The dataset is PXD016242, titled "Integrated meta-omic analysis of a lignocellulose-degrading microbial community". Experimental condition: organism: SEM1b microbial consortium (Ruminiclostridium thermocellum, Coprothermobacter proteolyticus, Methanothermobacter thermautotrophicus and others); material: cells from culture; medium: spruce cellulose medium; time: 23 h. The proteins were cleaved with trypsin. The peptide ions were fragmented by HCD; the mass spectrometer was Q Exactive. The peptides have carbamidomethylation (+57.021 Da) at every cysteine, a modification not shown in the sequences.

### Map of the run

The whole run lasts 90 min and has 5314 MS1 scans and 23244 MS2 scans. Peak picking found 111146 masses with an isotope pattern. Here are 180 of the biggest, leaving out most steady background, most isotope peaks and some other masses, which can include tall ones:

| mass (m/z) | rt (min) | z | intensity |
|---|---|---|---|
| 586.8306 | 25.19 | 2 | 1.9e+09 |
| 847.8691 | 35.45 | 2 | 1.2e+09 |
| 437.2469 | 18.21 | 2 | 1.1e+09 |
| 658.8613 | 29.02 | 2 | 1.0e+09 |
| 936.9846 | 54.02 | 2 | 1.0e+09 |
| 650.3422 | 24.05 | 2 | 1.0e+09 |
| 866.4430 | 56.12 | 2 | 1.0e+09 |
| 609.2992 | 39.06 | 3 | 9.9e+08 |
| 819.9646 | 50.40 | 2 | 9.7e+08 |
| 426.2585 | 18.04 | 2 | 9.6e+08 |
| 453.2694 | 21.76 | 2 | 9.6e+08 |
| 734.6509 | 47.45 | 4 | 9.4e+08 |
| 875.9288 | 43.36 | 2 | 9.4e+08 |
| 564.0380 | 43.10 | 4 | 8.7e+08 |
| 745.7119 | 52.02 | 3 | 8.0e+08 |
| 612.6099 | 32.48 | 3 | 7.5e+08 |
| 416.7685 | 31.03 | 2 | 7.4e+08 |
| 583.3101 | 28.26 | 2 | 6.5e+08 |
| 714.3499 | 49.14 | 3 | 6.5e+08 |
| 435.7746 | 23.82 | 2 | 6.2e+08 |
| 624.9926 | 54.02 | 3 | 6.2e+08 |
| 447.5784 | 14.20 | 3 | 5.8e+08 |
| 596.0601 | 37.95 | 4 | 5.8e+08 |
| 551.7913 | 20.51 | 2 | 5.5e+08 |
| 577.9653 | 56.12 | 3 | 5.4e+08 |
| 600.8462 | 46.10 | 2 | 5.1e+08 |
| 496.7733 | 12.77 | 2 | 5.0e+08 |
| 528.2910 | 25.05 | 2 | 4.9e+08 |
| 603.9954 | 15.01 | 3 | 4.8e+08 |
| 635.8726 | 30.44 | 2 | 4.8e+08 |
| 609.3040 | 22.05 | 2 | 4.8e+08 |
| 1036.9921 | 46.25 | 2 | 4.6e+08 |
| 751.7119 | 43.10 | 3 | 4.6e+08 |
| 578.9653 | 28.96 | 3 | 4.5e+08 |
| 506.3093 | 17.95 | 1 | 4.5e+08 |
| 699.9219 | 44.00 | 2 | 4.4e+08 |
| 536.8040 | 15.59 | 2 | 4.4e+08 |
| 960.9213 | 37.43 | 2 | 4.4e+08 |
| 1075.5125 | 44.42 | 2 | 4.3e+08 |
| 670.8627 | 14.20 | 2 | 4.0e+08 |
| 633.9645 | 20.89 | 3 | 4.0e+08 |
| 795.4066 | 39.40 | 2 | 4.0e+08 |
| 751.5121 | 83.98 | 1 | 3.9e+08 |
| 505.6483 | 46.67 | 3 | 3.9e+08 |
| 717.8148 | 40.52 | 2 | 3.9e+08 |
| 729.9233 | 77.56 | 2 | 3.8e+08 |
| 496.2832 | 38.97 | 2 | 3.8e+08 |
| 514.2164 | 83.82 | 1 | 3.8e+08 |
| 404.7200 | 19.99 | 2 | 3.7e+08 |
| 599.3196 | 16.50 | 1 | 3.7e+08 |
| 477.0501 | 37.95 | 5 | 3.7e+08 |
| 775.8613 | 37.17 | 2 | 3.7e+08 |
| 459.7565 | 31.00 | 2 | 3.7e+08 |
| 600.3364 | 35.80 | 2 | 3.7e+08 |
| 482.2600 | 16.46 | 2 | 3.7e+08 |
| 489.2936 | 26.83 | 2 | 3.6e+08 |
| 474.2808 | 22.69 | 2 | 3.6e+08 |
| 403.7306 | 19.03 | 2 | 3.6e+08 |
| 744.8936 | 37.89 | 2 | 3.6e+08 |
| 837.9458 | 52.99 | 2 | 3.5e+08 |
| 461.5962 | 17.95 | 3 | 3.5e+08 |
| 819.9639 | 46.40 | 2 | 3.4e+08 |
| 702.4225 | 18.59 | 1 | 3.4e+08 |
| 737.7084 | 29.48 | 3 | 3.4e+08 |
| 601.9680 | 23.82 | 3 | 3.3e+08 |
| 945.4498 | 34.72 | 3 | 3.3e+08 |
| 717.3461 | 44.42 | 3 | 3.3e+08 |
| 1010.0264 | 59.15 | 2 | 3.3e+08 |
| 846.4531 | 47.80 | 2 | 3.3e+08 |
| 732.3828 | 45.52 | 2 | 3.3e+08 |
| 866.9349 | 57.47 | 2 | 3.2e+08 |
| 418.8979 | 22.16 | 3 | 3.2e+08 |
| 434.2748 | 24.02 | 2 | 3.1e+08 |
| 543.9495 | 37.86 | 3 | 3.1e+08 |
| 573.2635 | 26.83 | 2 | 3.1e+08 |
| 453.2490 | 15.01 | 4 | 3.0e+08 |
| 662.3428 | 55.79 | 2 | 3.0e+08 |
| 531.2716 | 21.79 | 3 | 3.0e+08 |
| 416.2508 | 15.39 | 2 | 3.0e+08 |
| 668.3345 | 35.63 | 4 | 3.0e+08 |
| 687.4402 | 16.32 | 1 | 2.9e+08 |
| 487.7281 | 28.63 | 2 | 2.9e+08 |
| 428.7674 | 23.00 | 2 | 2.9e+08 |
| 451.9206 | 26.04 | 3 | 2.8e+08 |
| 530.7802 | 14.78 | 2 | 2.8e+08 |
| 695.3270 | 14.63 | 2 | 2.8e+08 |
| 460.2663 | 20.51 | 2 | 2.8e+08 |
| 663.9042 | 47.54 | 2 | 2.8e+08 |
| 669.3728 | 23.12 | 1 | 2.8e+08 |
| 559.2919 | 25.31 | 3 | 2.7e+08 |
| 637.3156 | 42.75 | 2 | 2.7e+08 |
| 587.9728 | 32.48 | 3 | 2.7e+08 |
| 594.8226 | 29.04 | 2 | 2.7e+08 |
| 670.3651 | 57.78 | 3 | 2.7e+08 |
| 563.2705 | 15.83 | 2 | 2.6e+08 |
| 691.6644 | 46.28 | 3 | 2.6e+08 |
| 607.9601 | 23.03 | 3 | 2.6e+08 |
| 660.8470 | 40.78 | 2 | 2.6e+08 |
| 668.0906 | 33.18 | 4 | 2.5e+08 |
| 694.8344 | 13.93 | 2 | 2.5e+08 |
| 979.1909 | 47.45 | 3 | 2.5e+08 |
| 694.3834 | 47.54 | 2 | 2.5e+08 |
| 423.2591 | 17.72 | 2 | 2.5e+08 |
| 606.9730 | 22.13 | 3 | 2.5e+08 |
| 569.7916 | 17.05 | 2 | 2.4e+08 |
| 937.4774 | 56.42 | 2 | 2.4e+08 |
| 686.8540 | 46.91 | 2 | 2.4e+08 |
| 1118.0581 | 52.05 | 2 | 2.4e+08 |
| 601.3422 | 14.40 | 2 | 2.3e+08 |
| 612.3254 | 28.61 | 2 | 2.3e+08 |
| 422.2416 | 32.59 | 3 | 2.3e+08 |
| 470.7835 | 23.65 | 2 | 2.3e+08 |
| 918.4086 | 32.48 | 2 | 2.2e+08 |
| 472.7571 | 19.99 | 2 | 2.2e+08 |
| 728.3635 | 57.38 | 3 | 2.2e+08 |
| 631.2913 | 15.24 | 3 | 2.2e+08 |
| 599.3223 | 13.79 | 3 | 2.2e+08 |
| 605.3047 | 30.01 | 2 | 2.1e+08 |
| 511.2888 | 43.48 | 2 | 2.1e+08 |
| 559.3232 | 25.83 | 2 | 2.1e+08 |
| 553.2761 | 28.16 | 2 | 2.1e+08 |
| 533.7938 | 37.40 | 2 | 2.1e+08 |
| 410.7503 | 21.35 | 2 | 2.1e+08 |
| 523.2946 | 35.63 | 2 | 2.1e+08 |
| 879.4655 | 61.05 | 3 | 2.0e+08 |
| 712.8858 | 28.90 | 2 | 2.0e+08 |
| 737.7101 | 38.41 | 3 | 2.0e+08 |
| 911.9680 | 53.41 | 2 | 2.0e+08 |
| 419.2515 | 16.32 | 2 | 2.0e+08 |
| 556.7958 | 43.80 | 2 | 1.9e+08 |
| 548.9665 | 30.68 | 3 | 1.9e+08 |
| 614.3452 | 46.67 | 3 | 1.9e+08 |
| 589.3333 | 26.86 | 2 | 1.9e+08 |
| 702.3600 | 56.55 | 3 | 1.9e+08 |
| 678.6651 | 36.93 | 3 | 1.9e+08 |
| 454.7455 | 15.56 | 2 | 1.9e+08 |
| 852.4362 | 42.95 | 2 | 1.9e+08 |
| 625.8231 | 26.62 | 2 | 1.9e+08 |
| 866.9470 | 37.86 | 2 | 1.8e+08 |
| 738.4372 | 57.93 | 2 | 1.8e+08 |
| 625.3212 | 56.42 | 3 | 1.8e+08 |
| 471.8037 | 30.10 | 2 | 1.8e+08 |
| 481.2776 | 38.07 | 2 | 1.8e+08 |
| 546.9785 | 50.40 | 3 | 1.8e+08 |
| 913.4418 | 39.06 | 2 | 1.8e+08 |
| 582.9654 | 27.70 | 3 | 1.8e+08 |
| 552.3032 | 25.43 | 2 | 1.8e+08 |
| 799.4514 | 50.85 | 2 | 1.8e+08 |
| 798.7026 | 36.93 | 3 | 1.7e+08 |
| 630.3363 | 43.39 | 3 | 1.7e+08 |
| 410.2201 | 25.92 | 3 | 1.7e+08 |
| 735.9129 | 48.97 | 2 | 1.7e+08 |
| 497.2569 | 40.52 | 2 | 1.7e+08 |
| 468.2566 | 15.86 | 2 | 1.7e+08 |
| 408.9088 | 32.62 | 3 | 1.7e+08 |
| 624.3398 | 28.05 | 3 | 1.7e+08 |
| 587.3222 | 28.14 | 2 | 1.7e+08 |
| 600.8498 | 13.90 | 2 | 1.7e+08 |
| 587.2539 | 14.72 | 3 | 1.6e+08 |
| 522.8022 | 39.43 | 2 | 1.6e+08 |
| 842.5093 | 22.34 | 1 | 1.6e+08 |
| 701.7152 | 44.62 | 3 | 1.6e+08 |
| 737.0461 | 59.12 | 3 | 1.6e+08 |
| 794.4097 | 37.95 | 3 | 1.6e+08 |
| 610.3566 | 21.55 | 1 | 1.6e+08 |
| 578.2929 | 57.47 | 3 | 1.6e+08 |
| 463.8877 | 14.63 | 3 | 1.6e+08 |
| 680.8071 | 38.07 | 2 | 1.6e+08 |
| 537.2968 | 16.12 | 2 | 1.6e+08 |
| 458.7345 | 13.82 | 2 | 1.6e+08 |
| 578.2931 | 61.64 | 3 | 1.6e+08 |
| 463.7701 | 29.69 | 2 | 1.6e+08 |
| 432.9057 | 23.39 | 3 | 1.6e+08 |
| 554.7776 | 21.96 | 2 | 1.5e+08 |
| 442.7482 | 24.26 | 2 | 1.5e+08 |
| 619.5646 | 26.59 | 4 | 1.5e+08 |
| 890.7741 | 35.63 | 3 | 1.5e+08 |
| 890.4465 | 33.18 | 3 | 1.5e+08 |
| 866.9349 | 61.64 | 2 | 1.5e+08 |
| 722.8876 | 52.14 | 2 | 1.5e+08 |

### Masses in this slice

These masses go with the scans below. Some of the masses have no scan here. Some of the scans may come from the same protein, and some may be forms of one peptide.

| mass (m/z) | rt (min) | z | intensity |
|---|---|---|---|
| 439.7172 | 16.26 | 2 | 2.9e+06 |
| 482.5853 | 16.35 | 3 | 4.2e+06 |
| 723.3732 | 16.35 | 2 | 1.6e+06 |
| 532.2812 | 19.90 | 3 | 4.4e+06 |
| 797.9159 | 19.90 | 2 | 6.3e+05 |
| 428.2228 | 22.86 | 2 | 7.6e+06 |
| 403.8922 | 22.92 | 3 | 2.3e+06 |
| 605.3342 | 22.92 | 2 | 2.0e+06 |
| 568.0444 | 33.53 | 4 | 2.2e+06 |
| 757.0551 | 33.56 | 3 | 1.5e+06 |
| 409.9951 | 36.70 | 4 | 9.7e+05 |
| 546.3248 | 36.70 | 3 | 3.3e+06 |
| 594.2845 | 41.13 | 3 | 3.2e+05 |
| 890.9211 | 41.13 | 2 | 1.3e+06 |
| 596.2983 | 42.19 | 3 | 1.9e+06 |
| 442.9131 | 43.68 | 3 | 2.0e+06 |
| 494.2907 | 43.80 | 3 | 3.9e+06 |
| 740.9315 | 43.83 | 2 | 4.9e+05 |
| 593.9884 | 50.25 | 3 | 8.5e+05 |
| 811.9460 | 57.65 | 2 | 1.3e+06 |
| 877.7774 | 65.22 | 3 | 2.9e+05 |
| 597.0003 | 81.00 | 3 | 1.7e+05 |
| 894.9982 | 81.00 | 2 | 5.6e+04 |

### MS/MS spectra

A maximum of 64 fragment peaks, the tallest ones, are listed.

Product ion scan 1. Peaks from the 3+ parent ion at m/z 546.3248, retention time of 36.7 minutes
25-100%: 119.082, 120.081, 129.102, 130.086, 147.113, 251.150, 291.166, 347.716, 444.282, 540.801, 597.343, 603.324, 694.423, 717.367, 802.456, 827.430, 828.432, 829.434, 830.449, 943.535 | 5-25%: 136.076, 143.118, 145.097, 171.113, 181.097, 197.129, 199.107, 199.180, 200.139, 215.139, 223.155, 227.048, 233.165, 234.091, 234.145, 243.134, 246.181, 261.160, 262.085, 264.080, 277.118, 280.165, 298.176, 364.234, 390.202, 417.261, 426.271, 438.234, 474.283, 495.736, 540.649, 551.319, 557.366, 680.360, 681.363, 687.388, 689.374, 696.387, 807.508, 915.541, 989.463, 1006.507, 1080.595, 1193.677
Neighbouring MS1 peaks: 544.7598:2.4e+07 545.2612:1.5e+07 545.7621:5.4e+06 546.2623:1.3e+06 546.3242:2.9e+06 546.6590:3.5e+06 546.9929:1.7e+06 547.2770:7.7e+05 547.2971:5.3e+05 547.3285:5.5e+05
Ranked matches: {"RFIGENIIHLPTVK": 0.99}
Annotation: {"imm. F": 120.081, "y1-H2O": 129.102, "y1-NH3": 130.086, "int IG-CO": 143.118, "y1": 147.113, "int IG": 171.113, "int PT-H2O": 181.097, "int PT": 199.107, "int IH-CO": 223.155, "int FI-CO": 233.165, "y2": 246.181, "int IH": 251.150, "int FI": 261.160, "int PTV-H2O": 280.165, "int PTV": 298.176, "y6^2": 347.716, "int IIH": 364.234, "b3": 417.261, "y4-H2O": 426.271, "y4": 444.282, "b4": 474.283, "precursor-NH3^3": 540.649, "b9^2": 540.801, "y5": 557.366, "b10^2": 597.343, "b5": 603.324, "b12-H2O^2": 687.388, "a6": 689.374, "y6": 694.423, "b12^2": 696.387, "b6": 717.367, "a7": 802.456, "y7": 807.508, "b7": 830.449, "a8": 915.541, "b8": 943.535, "b9": 1080.595, "b10": 1193.677}

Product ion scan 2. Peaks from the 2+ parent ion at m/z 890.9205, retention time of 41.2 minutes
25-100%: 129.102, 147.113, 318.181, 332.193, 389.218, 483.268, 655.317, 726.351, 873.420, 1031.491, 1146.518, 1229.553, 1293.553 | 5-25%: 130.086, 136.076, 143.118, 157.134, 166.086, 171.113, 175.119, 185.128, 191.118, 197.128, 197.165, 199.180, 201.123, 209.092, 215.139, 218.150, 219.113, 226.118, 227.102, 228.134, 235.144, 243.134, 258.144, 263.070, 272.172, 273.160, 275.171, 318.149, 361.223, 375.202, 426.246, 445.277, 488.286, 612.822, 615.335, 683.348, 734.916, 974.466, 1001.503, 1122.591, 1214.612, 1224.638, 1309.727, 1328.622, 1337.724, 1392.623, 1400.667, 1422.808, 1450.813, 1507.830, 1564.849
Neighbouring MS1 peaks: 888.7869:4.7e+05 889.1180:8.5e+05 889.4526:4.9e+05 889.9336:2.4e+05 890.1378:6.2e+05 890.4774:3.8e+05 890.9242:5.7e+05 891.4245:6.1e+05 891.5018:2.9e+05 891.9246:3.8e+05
Ranked matches: {"GIFAVM(+15.99)DGTFAGDGPGPR": 0.99}
Annotation: {"a2": 143.118, "b2": 171.113, "y1": 175.119, "int FA-CO": 191.118, "int FA": 219.113, "int M(+15.99)D": 263.070, "y2": 272.172, "int AVM(+15.99)": 318.149, "b3": 318.181, "a4": 361.223, "b4": 389.218, "y4": 426.246, "y5": 483.268, "b5": 488.286, "y7": 655.317, "y8": 726.351, "y9": 873.420, "y10": 974.466, "y11": 1031.491, "y12": 1146.518, "y13-CH4SO": 1229.553, "y13": 1293.553, "y14-CH4SO": 1328.622, "y14": 1392.623}

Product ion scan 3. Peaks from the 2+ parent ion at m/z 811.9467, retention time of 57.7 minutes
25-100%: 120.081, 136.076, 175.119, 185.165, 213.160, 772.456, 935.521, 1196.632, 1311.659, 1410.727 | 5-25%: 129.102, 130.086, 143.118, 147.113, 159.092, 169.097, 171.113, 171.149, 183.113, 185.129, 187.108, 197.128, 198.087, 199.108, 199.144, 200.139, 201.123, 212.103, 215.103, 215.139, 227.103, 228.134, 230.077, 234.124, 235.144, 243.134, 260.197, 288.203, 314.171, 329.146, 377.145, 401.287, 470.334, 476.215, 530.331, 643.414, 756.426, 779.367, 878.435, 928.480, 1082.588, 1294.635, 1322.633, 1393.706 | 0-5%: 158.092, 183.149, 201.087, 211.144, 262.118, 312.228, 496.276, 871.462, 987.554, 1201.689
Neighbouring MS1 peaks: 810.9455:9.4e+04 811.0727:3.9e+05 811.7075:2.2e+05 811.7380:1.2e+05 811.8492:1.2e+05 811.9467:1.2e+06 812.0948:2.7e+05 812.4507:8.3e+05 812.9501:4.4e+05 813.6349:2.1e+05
Ranked matches: {"IVVDNFYELELLR": 0.99}
Annotation: {"imm. F": 120.081, "imm. Y": 136.076, "y1-NH3": 158.092, "int VV-CO": 171.149, "y1": 175.119, "a2": 185.165, "int VD-CO": 187.108, "int VV": 199.144, "b2": 213.160, "int VD": 215.103, "int EL-CO": 215.139, "int DN": 230.077, "int NF-CO": 234.124, "int EL": 243.134, "int NF": 262.118, "y2": 288.203, "b3": 312.228, "int VVD": 314.171, "int VDN": 329.146, "int DNF": 377.145, "y3": 401.287, "int VDNF": 476.215, "y4": 530.331, "y5": 643.414, "y6": 772.456, "y7": 935.521, "y8": 1082.588, "y9": 1196.632, "y10-NH3": 1294.635, "y10": 1311.659, "y11-NH3": 1393.706, "y11": 1410.727}

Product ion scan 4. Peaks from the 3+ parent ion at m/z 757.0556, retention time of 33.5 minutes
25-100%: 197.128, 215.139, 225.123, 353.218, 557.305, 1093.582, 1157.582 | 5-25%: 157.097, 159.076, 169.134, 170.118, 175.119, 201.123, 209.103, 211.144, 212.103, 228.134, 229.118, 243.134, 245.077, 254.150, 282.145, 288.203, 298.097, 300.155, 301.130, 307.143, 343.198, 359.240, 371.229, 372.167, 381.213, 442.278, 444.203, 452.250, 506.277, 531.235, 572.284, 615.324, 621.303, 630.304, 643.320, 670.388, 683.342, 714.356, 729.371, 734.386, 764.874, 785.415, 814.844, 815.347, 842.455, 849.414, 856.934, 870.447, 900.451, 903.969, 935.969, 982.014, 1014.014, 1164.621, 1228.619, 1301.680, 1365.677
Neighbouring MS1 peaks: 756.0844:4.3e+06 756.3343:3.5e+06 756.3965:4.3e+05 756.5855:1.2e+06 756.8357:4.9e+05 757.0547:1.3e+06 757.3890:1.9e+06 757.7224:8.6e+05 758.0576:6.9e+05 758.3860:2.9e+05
Ranked matches: {"EIGVASAIYHAPAM(+15.99)IVVSHCK": 0.99}
Annotation: {"int GV": 157.097, "int AS": 159.076, "int HA": 209.103, "a2": 215.139, "b2-H2O": 225.123, "int GVA": 228.134, "b2": 243.134, "b3-H2O": 282.145, "int HC": 298.097, "b3": 300.155, "int YH": 301.130, "y2": 307.143, "int ASAI": 343.198, "int YHA": 372.167, "b4-H2O": 381.213, "y3": 444.203, "b5-H2O": 452.250, "y4": 531.235, "y5": 630.304, "y12^2": 683.342, "b14^2": 714.356, "y6": 729.371, "y13^2": 764.874, "y7": 842.455, "y15^2": 856.934, "y16^2": 900.451, "y17-CH4SO^2": 903.969, "y17^2": 935.969, "b19^2": 982.014, "y19^2": 1014.014, "y10-CH4SO": 1093.582, "y10": 1157.582, "y11-CH4SO": 1164.621, "y11": 1228.619, "y12-CH4SO": 1301.680, "y12": 1365.677}
Probable second peptide in the scan: IPVM(+15.99)GHADGICHCYIDEDADIDM(+15.99)AIR (4+, m/z 755.58): y1 175.119, b2 211.144, y2 288.203, y3 359.240, y4 506.277, y5 621.303, y6 734.386, y7 849.414

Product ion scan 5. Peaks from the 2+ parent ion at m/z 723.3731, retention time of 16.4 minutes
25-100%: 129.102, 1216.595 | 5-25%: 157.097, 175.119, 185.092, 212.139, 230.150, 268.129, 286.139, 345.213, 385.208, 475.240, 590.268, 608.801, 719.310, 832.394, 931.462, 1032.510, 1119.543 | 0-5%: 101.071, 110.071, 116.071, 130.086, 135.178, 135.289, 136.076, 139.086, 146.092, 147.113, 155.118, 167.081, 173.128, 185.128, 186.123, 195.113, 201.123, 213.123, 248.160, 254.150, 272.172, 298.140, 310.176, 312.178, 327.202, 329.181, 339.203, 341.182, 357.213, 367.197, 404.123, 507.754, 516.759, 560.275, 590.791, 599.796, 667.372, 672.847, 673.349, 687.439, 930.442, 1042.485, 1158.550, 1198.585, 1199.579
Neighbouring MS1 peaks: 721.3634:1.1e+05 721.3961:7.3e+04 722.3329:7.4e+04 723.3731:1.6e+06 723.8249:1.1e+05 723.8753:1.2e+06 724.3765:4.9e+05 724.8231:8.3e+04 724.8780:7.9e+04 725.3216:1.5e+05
Ranked matches: {"TKPSTVLEDYHR": 0.99}
Annotation: {"imm. H": 110.071, "imm. Y": 136.076, "int PS-CO": 157.097, "int PS-H2O": 167.081, "int TV-CO": 173.128, "y1": 175.119, "int PS": 185.092, "int TV": 201.123, "b2-H2O": 212.139, "b2-NH3": 213.123, "b2": 230.150, "int PST-H2O": 268.129, "int PST": 286.139, "b3-NH3": 310.176, "y2": 312.178, "b3": 327.202, "int PSTV": 385.208, "y3": 475.240, "y8-H2O^2": 507.754, "y8^2": 516.759, "y9^2": 560.275, "y4": 590.268, "y10-H2O^2": 599.796, "y10^2": 608.801, "y11^2": 672.847, "y11^2 iso1": 673.349, "y5": 719.310, "y6": 832.394, "y7": 931.462, "y8": 1032.510, "y9": 1119.543, "y10-H2O": 1198.585, "y10-NH3": 1199.579, "y10": 1216.595}

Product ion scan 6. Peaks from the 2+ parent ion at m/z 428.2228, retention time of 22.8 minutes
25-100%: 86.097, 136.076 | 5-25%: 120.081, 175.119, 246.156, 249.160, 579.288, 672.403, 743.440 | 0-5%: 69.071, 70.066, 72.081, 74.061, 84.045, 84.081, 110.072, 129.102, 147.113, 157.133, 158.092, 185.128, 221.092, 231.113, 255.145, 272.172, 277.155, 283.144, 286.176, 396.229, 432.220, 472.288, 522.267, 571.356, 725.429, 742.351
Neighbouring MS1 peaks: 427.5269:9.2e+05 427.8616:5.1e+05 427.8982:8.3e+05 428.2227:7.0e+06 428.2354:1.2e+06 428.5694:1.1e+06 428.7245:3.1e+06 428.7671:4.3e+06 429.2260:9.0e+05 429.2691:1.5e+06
Ranked matches: {"IYFADAR": 0.80}
Annotation: {"imm. L/I": 86.097, "imm. F": 120.081, "imm. Y": 136.076, "y1-NH3": 158.092, "y1": 175.119, "y2": 246.156, "a2": 249.160, "b2": 277.155, "a3": 396.229, "y4": 432.220, "y5": 579.288, "y6": 742.351}

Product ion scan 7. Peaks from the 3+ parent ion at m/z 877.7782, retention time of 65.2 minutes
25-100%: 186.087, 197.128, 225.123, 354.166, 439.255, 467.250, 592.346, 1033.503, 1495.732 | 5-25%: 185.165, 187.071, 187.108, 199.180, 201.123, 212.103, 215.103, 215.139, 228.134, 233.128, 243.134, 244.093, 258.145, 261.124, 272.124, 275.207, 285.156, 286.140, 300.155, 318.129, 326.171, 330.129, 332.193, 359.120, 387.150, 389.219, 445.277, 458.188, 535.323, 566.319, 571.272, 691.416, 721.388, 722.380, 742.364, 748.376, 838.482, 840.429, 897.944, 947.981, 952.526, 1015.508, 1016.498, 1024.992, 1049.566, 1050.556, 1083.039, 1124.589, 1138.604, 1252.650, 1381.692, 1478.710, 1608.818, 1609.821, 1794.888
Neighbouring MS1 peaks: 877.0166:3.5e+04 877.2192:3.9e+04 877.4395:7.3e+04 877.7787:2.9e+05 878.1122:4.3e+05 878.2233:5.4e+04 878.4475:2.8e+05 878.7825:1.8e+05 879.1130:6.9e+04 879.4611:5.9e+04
Ranked matches: {"(-17.03)-QIEIVGDVDALNENWNFVGPYKK": 0.99}
Annotation: {"int DA": 187.071, "int DV-CO": 187.108, "a2": 197.128, "int DV": 215.103, "int IE-CO": 215.139, "b2": 225.123, "int LN": 228.134, "int PY-CO": 233.128, "int IE": 243.134, "int NE": 244.093, "int PY": 261.124, "int VGD": 272.124, "y2": 275.207, "int VDA": 286.140, "int DAL": 300.155, "a3": 326.171, "int DVD": 330.129, "b3": 354.166, "int GDVD": 387.150, "int PYK": 389.219, "a4": 439.255, "b4": 467.250, "y4": 535.323, "b5": 566.319, "y5": 592.346, "y6": 691.416, "y12^2": 748.376, "y7": 838.482, "y14^2": 840.429, "y15^2": 897.944, "y8": 952.526, "y18-NH3^2": 1024.992, "y18^2": 1033.503, "y19^2": 1083.039, "y9": 1138.604, "y10": 1252.650, "y11": 1381.692, "y12-NH3": 1478.710, "y12": 1495.732, "y13": 1608.818, "y13 iso1": 1609.821, "y15": 1794.888}

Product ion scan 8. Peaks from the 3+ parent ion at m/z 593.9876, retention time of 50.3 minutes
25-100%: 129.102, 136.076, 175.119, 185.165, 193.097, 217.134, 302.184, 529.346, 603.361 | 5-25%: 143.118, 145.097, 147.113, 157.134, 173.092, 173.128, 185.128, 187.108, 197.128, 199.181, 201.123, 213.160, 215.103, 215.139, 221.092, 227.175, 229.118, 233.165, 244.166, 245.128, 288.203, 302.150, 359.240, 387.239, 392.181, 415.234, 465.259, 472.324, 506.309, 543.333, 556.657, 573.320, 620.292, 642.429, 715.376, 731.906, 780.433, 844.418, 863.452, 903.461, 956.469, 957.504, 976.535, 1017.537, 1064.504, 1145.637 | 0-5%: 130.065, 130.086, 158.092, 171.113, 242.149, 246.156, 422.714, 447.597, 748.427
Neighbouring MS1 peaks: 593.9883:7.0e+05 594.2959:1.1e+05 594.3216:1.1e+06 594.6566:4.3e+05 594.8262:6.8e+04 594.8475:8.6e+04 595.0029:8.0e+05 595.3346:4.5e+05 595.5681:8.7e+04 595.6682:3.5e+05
Ranked matches: {"GYPFGLKGDEIPFLAR": 0.99}
Annotation: {"imm. Y": 136.076, "int GL-CO": 143.118, "int LA-CO": 157.134, "y1-NH3": 158.092, "int GL": 171.113, "y1": 175.119, "int LA": 185.128, "a2": 193.097, "int PF-CO": 217.134, "b2": 221.092, "int PF": 245.128, "y2": 246.156, "int PFG": 302.150, "y5^2": 302.184, "y3": 359.240, "int PFGL": 415.234, "y4": 506.309, "int PFGLK": 543.333, "y10^2": 573.320, "y5": 603.361, "y13^2": 731.906, "y14^2": 780.433, "y9": 1017.537, "b10": 1064.504, "y10": 1145.637}

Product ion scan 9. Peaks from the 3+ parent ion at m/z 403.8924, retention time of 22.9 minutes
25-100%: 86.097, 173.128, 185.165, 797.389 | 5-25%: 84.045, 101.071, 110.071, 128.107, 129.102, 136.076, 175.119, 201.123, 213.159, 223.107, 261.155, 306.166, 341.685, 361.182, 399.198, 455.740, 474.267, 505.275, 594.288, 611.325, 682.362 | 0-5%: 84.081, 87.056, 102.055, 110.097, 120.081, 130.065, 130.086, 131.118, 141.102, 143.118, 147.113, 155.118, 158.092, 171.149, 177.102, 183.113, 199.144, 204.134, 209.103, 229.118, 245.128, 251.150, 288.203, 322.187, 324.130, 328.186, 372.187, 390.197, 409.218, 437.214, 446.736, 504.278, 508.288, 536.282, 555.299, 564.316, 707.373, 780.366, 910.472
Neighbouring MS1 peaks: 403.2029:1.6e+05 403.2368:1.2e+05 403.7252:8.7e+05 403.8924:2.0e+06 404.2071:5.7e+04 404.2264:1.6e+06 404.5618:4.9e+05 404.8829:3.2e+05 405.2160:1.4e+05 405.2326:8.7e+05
Ranked matches: {"TVVIDAHLGER": 0.99}
Annotation: {"imm. E-H2O": 84.045, "imm. L/I": 86.097, "imm. E": 102.055, "imm. H": 110.071, "y1-NH3": 158.092, "int VV-CO": 171.149, "a2": 173.128, "y1": 175.119, "b2-H2O": 183.113, "int VI-CO": 185.165, "int VV": 199.144, "b2": 201.123, "int AH": 209.103, "int VI": 213.159, "int ID": 229.118, "int HL": 251.150, "y5^2": 306.166, "int AHL": 322.187, "int DAH": 324.130, "int VID": 328.186, "y6^2": 341.685, "y3": 361.182, "y7-H2O^2": 390.197, "y7^2": 399.198, "int IDAH": 437.214, "y8-H2O^2": 446.736, "y8^2": 455.740, "y4": 474.267, "y9^2": 505.275, "y5": 611.325, "y6": 682.362, "y7-NH3": 780.366, "y7": 797.389, "y8": 910.472}

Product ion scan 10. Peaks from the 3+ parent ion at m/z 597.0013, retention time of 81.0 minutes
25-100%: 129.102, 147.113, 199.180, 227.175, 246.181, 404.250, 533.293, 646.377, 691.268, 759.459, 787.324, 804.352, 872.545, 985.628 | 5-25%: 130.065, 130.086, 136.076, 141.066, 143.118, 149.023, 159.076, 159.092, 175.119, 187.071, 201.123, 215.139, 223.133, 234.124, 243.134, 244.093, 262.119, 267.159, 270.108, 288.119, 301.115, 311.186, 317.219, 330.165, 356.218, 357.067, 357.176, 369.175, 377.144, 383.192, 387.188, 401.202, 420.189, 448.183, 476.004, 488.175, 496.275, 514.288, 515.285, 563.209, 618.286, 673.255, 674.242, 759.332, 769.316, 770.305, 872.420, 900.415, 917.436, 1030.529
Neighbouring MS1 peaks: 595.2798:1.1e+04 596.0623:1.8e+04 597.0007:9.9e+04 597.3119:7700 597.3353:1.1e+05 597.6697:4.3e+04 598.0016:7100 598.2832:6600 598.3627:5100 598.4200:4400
Ranked matches: {"ADNFDQLILLIESAVK": 0.99}
Annotation: {"y1-H2O": 129.102, "y1-NH3": 130.086, "y1": 147.113, "a2": 159.076, "b2": 187.071, "int LI-CO": 199.180, "int IE-CO": 215.139, "int LI": 227.175, "int NF-CO": 234.124, "int IE": 243.134, "int DQ": 244.093, "y2": 246.181, "int NF": 262.119, "int ESA-H2O": 270.108, "int ESA": 288.119, "b3": 301.115, "y3": 317.219, "int IES": 330.165, "int LIE": 356.218, "int DQL": 357.176, "int DNF": 377.144, "int ESAV": 387.188, "int IESA": 401.202, "y4": 404.250, "a4": 420.189, "b4": 448.183, "y5-H2O": 515.285, "y5": 533.293, "b5": 563.209, "y6": 646.377, "b6-H2O": 673.255, "b6-NH3": 674.242, "b6": 691.268, "y7": 759.459, "b7-NH3": 787.324, "b7": 804.352, "y8": 872.545, "b8-NH3": 900.415, "b8": 917.436, "y9": 985.628, "b9": 1030.529}

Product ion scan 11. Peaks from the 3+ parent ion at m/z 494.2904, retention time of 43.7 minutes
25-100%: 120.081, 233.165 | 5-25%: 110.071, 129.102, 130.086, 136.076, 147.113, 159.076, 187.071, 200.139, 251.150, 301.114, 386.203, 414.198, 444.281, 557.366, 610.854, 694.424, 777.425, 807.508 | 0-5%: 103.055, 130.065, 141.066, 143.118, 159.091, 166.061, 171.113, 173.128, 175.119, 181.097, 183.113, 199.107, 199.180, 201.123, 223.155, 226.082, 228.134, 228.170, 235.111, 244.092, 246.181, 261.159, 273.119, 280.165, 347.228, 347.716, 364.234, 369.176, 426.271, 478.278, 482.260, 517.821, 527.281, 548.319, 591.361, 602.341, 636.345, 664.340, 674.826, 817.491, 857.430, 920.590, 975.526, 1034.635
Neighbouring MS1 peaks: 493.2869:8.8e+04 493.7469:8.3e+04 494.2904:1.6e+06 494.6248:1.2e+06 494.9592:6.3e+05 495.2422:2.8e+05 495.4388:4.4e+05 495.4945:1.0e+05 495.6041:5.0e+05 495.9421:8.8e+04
Relative to scan 1, the neutral mass is about 156.10 Da lighter. Shared peaks include scan 1's y1, y2, y4, y5, y6, y6^2 and y7. Moved by the same mass: that scan's b3 to 261.159 (b2 here).
Ranked matches: {"FIGENIIHLPTVK": 0.99}
Annotation: {"imm. H": 110.071, "imm. F": 120.081, "y1-H2O": 129.102, "y1-NH3": 130.086, "int IG-CO": 143.118, "y1": 147.113, "int GE-CO": 159.076, "int IG": 171.113, "int TV-CO": 173.128, "int PT-H2O": 181.097, "int TV-H2O": 183.113, "int GE": 187.071, "int PT": 199.107, "int NI-CO": 200.139, "int TV": 201.123, "int IH-CO": 223.155, "int EN-H2O": 226.082, "int NI": 228.134, "y2-H2O": 228.170, "a2": 233.165, "int EN": 244.092, "y2": 246.181, "int IH": 251.150, "b2": 261.159, "int GEN": 301.114, "y3": 347.228, "y6^2": 347.716, "int IIH": 364.234, "int IGEN": 414.198, "y4-H2O": 426.271, "y4": 444.281, "int NIIH": 478.278, "y9^2": 517.821, "y5": 557.366, "y11-NH3^2": 602.341, "y11^2": 610.854, "y6": 694.424, "y7": 807.508, "y8": 920.590, "y9": 1034.635}

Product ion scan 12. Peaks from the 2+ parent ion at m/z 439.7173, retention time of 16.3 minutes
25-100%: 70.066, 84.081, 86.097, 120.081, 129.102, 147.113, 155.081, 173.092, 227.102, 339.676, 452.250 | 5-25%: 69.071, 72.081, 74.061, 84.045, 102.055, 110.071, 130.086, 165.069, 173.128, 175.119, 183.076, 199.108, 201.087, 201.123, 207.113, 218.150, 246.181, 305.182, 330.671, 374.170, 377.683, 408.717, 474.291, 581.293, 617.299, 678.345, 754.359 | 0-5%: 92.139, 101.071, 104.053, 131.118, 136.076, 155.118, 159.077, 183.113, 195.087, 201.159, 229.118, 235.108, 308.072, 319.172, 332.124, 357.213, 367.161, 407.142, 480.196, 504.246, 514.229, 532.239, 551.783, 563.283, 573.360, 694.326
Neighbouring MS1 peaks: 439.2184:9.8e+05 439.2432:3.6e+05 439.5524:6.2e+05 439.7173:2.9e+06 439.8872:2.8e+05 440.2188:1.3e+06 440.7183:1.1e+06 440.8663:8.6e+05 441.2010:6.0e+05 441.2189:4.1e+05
Ranked matches: {"EAPEFSAK": 0.95}
Annotation: {"imm. P": 70.066, "imm. E-H2O": 84.045, "imm. K-NH3": 84.081, "a1": 102.055, "imm. F": 120.081, "y1-H2O": 129.102, "y1-NH3": 130.086, "y1": 147.113, "int SA": 159.077, "a2": 173.092, "b2-H2O": 183.076, "int PE-CO": 199.108, "b2": 201.087, "y2-NH3": 201.123, "int FS-CO": 207.113, "y2": 218.150, "int PE": 227.102, "int FS": 235.108, "y3": 305.182, "y6-H2O^2": 330.671, "y6^2": 339.676, "int PEF": 374.170, "y4": 452.250, "int PEFSA": 532.239, "y5-H2O": 563.283, "y5": 581.293, "y6": 678.345}

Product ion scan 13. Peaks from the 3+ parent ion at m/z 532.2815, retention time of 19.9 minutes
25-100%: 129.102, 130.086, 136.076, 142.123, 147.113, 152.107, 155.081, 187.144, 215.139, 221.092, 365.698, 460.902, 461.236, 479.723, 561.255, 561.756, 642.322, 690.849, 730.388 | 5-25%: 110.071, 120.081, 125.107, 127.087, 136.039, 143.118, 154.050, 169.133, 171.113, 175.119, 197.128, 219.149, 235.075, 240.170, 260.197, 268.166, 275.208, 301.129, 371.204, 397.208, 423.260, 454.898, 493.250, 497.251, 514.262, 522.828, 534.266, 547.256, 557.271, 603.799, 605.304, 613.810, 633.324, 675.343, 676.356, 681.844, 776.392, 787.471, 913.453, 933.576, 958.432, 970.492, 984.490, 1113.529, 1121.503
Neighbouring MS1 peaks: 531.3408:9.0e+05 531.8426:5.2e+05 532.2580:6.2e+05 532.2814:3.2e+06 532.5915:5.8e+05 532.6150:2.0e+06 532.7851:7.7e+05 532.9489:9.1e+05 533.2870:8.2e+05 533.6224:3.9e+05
Ranked matches: {"LTPGIEAHTHDYIK": 0.99}
Annotation: {"imm. H": 110.071, "y1-H2O": 129.102, "y1-NH3": 130.086, "imm. Y": 136.076, "y1": 147.113, "a2": 187.144, "b2-H2O": 197.128, "b2": 215.139, "y2": 260.197, "int PGI": 268.166, "int PGIE": 397.208, "y3": 423.260, "y12^3": 460.902, "y12^3 iso1": 461.236, "y9^2": 557.271, "y10-NH3^2": 605.304, "y10^2": 613.810, "y11^2": 642.322, "y5": 675.343, "y12-H2O^2": 681.844, "y12^2": 690.849, "y6": 776.392, "y7": 913.453, "y8": 984.490, "y9": 1113.529}

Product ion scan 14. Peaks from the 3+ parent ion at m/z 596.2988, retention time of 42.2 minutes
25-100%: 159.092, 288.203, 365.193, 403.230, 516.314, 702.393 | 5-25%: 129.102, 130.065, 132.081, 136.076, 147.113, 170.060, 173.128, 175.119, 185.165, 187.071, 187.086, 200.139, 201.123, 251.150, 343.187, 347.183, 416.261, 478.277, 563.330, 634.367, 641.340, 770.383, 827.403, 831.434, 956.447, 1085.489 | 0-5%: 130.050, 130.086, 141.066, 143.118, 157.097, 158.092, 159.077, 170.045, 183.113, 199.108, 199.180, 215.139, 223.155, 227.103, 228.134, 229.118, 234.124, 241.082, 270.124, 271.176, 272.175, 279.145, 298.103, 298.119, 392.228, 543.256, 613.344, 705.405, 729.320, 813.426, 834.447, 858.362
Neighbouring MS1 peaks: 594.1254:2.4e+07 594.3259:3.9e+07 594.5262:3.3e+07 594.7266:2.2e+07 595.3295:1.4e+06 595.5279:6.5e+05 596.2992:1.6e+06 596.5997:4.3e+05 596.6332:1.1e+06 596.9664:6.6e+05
Ranked matches: {"NIHLYEGEEWIDIR": 0.99}
Annotation: {"imm. Y": 136.076, "y1-NH3": 158.092, "int EG-CO": 159.077, "imm. W": 159.092, "y1": 175.119, "int EG": 187.071, "a2": 200.139, "int ID-CO": 201.123, "int IH-CO": 223.155, "b2": 228.134, "int ID": 229.118, "int IH": 251.150, "y2-NH3": 271.176, "y2": 288.203, "y5-NH3^2": 343.187, "b3-H2O": 347.183, "b3": 365.193, "y3": 403.230, "b4": 478.277, "y4": 516.314, "int HLYE": 543.256, "a5": 613.344, "b5": 641.340, "y5": 702.393, "b6": 770.383, "y6-H2O": 813.426, "b7": 827.403, "y6": 831.434, "b8": 956.447, "b9": 1085.489}

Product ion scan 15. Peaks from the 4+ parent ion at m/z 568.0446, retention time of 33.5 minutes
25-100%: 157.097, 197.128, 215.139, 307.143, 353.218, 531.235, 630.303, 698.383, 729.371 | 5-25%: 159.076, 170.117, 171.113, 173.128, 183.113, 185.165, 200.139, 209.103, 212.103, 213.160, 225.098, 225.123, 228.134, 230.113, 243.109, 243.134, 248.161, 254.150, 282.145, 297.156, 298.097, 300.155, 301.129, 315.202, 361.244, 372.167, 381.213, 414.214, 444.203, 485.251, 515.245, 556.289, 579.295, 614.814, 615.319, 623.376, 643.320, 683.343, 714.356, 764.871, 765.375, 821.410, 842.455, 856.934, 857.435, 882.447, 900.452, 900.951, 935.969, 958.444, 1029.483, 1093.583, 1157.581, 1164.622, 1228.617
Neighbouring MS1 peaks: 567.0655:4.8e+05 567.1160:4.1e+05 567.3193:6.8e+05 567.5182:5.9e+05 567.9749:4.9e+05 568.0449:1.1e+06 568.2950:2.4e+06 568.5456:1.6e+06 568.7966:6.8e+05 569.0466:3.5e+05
Same neutral mass as scan 4, at another charge and at about the same time. The peaks in common include scan 4's y7, y10, y11, y12^2, y13^2, y15^2, y16^2 and y17^2.
Ranked matches: {"EIGVASAIYHAPAM(+15.99)IVVSHCK": 0.99}
Annotation: {"int GV": 157.097, "int AS": 159.076, "int IG": 171.113, "int IV-CO": 185.165, "int HA": 209.103, "int ASA-H2O": 212.103, "int IV": 213.160, "a2": 215.139, "int SH": 225.098, "b2-H2O": 225.123, "int GVA": 228.134, "int ASA": 230.113, "b2": 243.134, "b3-H2O": 282.145, "int HC": 298.097, "b3": 300.155, "int YH": 301.129, "y2": 307.143, "int YHA": 372.167, "b4-H2O": 381.213, "int IYH": 414.214, "y3": 444.203, "int AIYH": 485.251, "y4": 531.235, "y10^2": 579.295, "y11^2": 614.814, "y11^2 iso1": 615.319, "y5": 630.303, "y12^2": 683.343, "b14^2": 714.356, "y6": 729.371, "y13^2": 764.871, "y13^2 iso1": 765.375, "y14^2": 821.410, "y7": 842.455, "y15^2": 856.934, "y15^2 iso1": 857.435, "y16^2": 900.452, "y16^2 iso1": 900.951, "y17^2": 935.969, "y10-CH4SO": 1093.583, "y10": 1157.581, "y11-CH4SO": 1164.622, "y11": 1228.617}

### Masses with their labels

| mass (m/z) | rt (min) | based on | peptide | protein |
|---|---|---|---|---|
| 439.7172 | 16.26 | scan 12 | EAPEFSAK | Iron-sulfur cluster-binding protein (A3DEX2) |
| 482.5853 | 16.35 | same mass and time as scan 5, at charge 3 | TKPSTVLEDYHR | Iron-sulfur cluster-binding protein (A3DEX2) |
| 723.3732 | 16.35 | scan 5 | TKPSTVLEDYHR | Iron-sulfur cluster-binding protein (A3DEX2) |
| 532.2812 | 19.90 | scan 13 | LTPGIEAHTHDYIK | lysA |
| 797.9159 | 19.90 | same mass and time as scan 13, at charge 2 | LTPGIEAHTHDYIK | lysA |
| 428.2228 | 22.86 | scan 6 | IYFADAR (uncertain) | Ferredoxin (F4LV52), if the peptide is right |
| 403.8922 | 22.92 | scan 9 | TVVIDAHLGER | Iron-sulfur cluster-binding protein (A3DEX2) |
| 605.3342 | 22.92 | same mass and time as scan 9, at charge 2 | TVVIDAHLGER | Iron-sulfur cluster-binding protein (A3DEX2) |
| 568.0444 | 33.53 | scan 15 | EIGVASAIYHAPAM(+15.99)IVVSHCK | Ferredoxin (F4LV52) |
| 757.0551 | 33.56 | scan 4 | EIGVASAIYHAPAM(+15.99)IVVSHCK | Ferredoxin (F4LV52) |
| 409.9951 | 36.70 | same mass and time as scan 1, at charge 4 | RFIGENIIHLPTVK | Iron-sulfur cluster-binding protein (A3DEX2) |
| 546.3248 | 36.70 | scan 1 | RFIGENIIHLPTVK | Iron-sulfur cluster-binding protein (A3DEX2) |
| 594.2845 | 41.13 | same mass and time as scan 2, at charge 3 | GIFAVM(+15.99)DGTFAGDGPGPR | Iron-sulfur cluster-binding protein (A3DEX2) |
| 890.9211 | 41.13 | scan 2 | GIFAVM(+15.99)DGTFAGDGPGPR | Iron-sulfur cluster-binding protein (A3DEX2) |
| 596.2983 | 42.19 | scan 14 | NIHLYEGEEWIDIR | Iron-sulfur cluster-binding protein (A3DEX2) |
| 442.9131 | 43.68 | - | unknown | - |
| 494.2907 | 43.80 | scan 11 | FIGENIIHLPTVK | Iron-sulfur cluster-binding protein (A3DEX2) |
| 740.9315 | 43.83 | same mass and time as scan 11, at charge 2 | FIGENIIHLPTVK | Iron-sulfur cluster-binding protein (A3DEX2) |
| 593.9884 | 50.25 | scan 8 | GYPFGLKGDEIPFLAR | Stage 0 sporulation protein A homolog (A3DF81) |
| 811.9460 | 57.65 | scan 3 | IVVDNFYELELLR | lysA |
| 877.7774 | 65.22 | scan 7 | (-17.03)-QIEIVGDVDALNENWNFVGPYKK | Iron-sulfur cluster-binding protein (A3DEX2) |
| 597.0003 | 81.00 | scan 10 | ADNFDQLILLIESAVK | Stage 0 sporulation protein A homolog (A3DF81) |
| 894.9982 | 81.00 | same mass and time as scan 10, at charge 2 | ADNFDQLILLIESAVK | Stage 0 sporulation protein A homolog (A3DF81) |

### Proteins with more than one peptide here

- Scans 1, 2, 5, 7, 9, 11, 12 and 14: 8 peptides of Iron-sulfur cluster-binding protein (Cthe_1269, A3DEX2, Acetivibrio thermocellus). These scans cover residues 10-21, 84-94, 109-122, 148-161, 208-225, 278-300 and 413-420 of its 427 residues.
- Scans 3 and 13: 2 peptides of Diaminopimelate decarboxylase (lysA, F4LUY7, Tepidanaerobacter acetatoxydans). These scans cover residues 127-139 and 156-169 of its 444 residues.
- Scans 8 and 10: 2 peptides of Stage 0 sporulation protein A homolog (Cthe_1378, A3DF81, Acetivibrio thermocellus). These scans cover residues 114-129 and 419-434 of its 506 residues.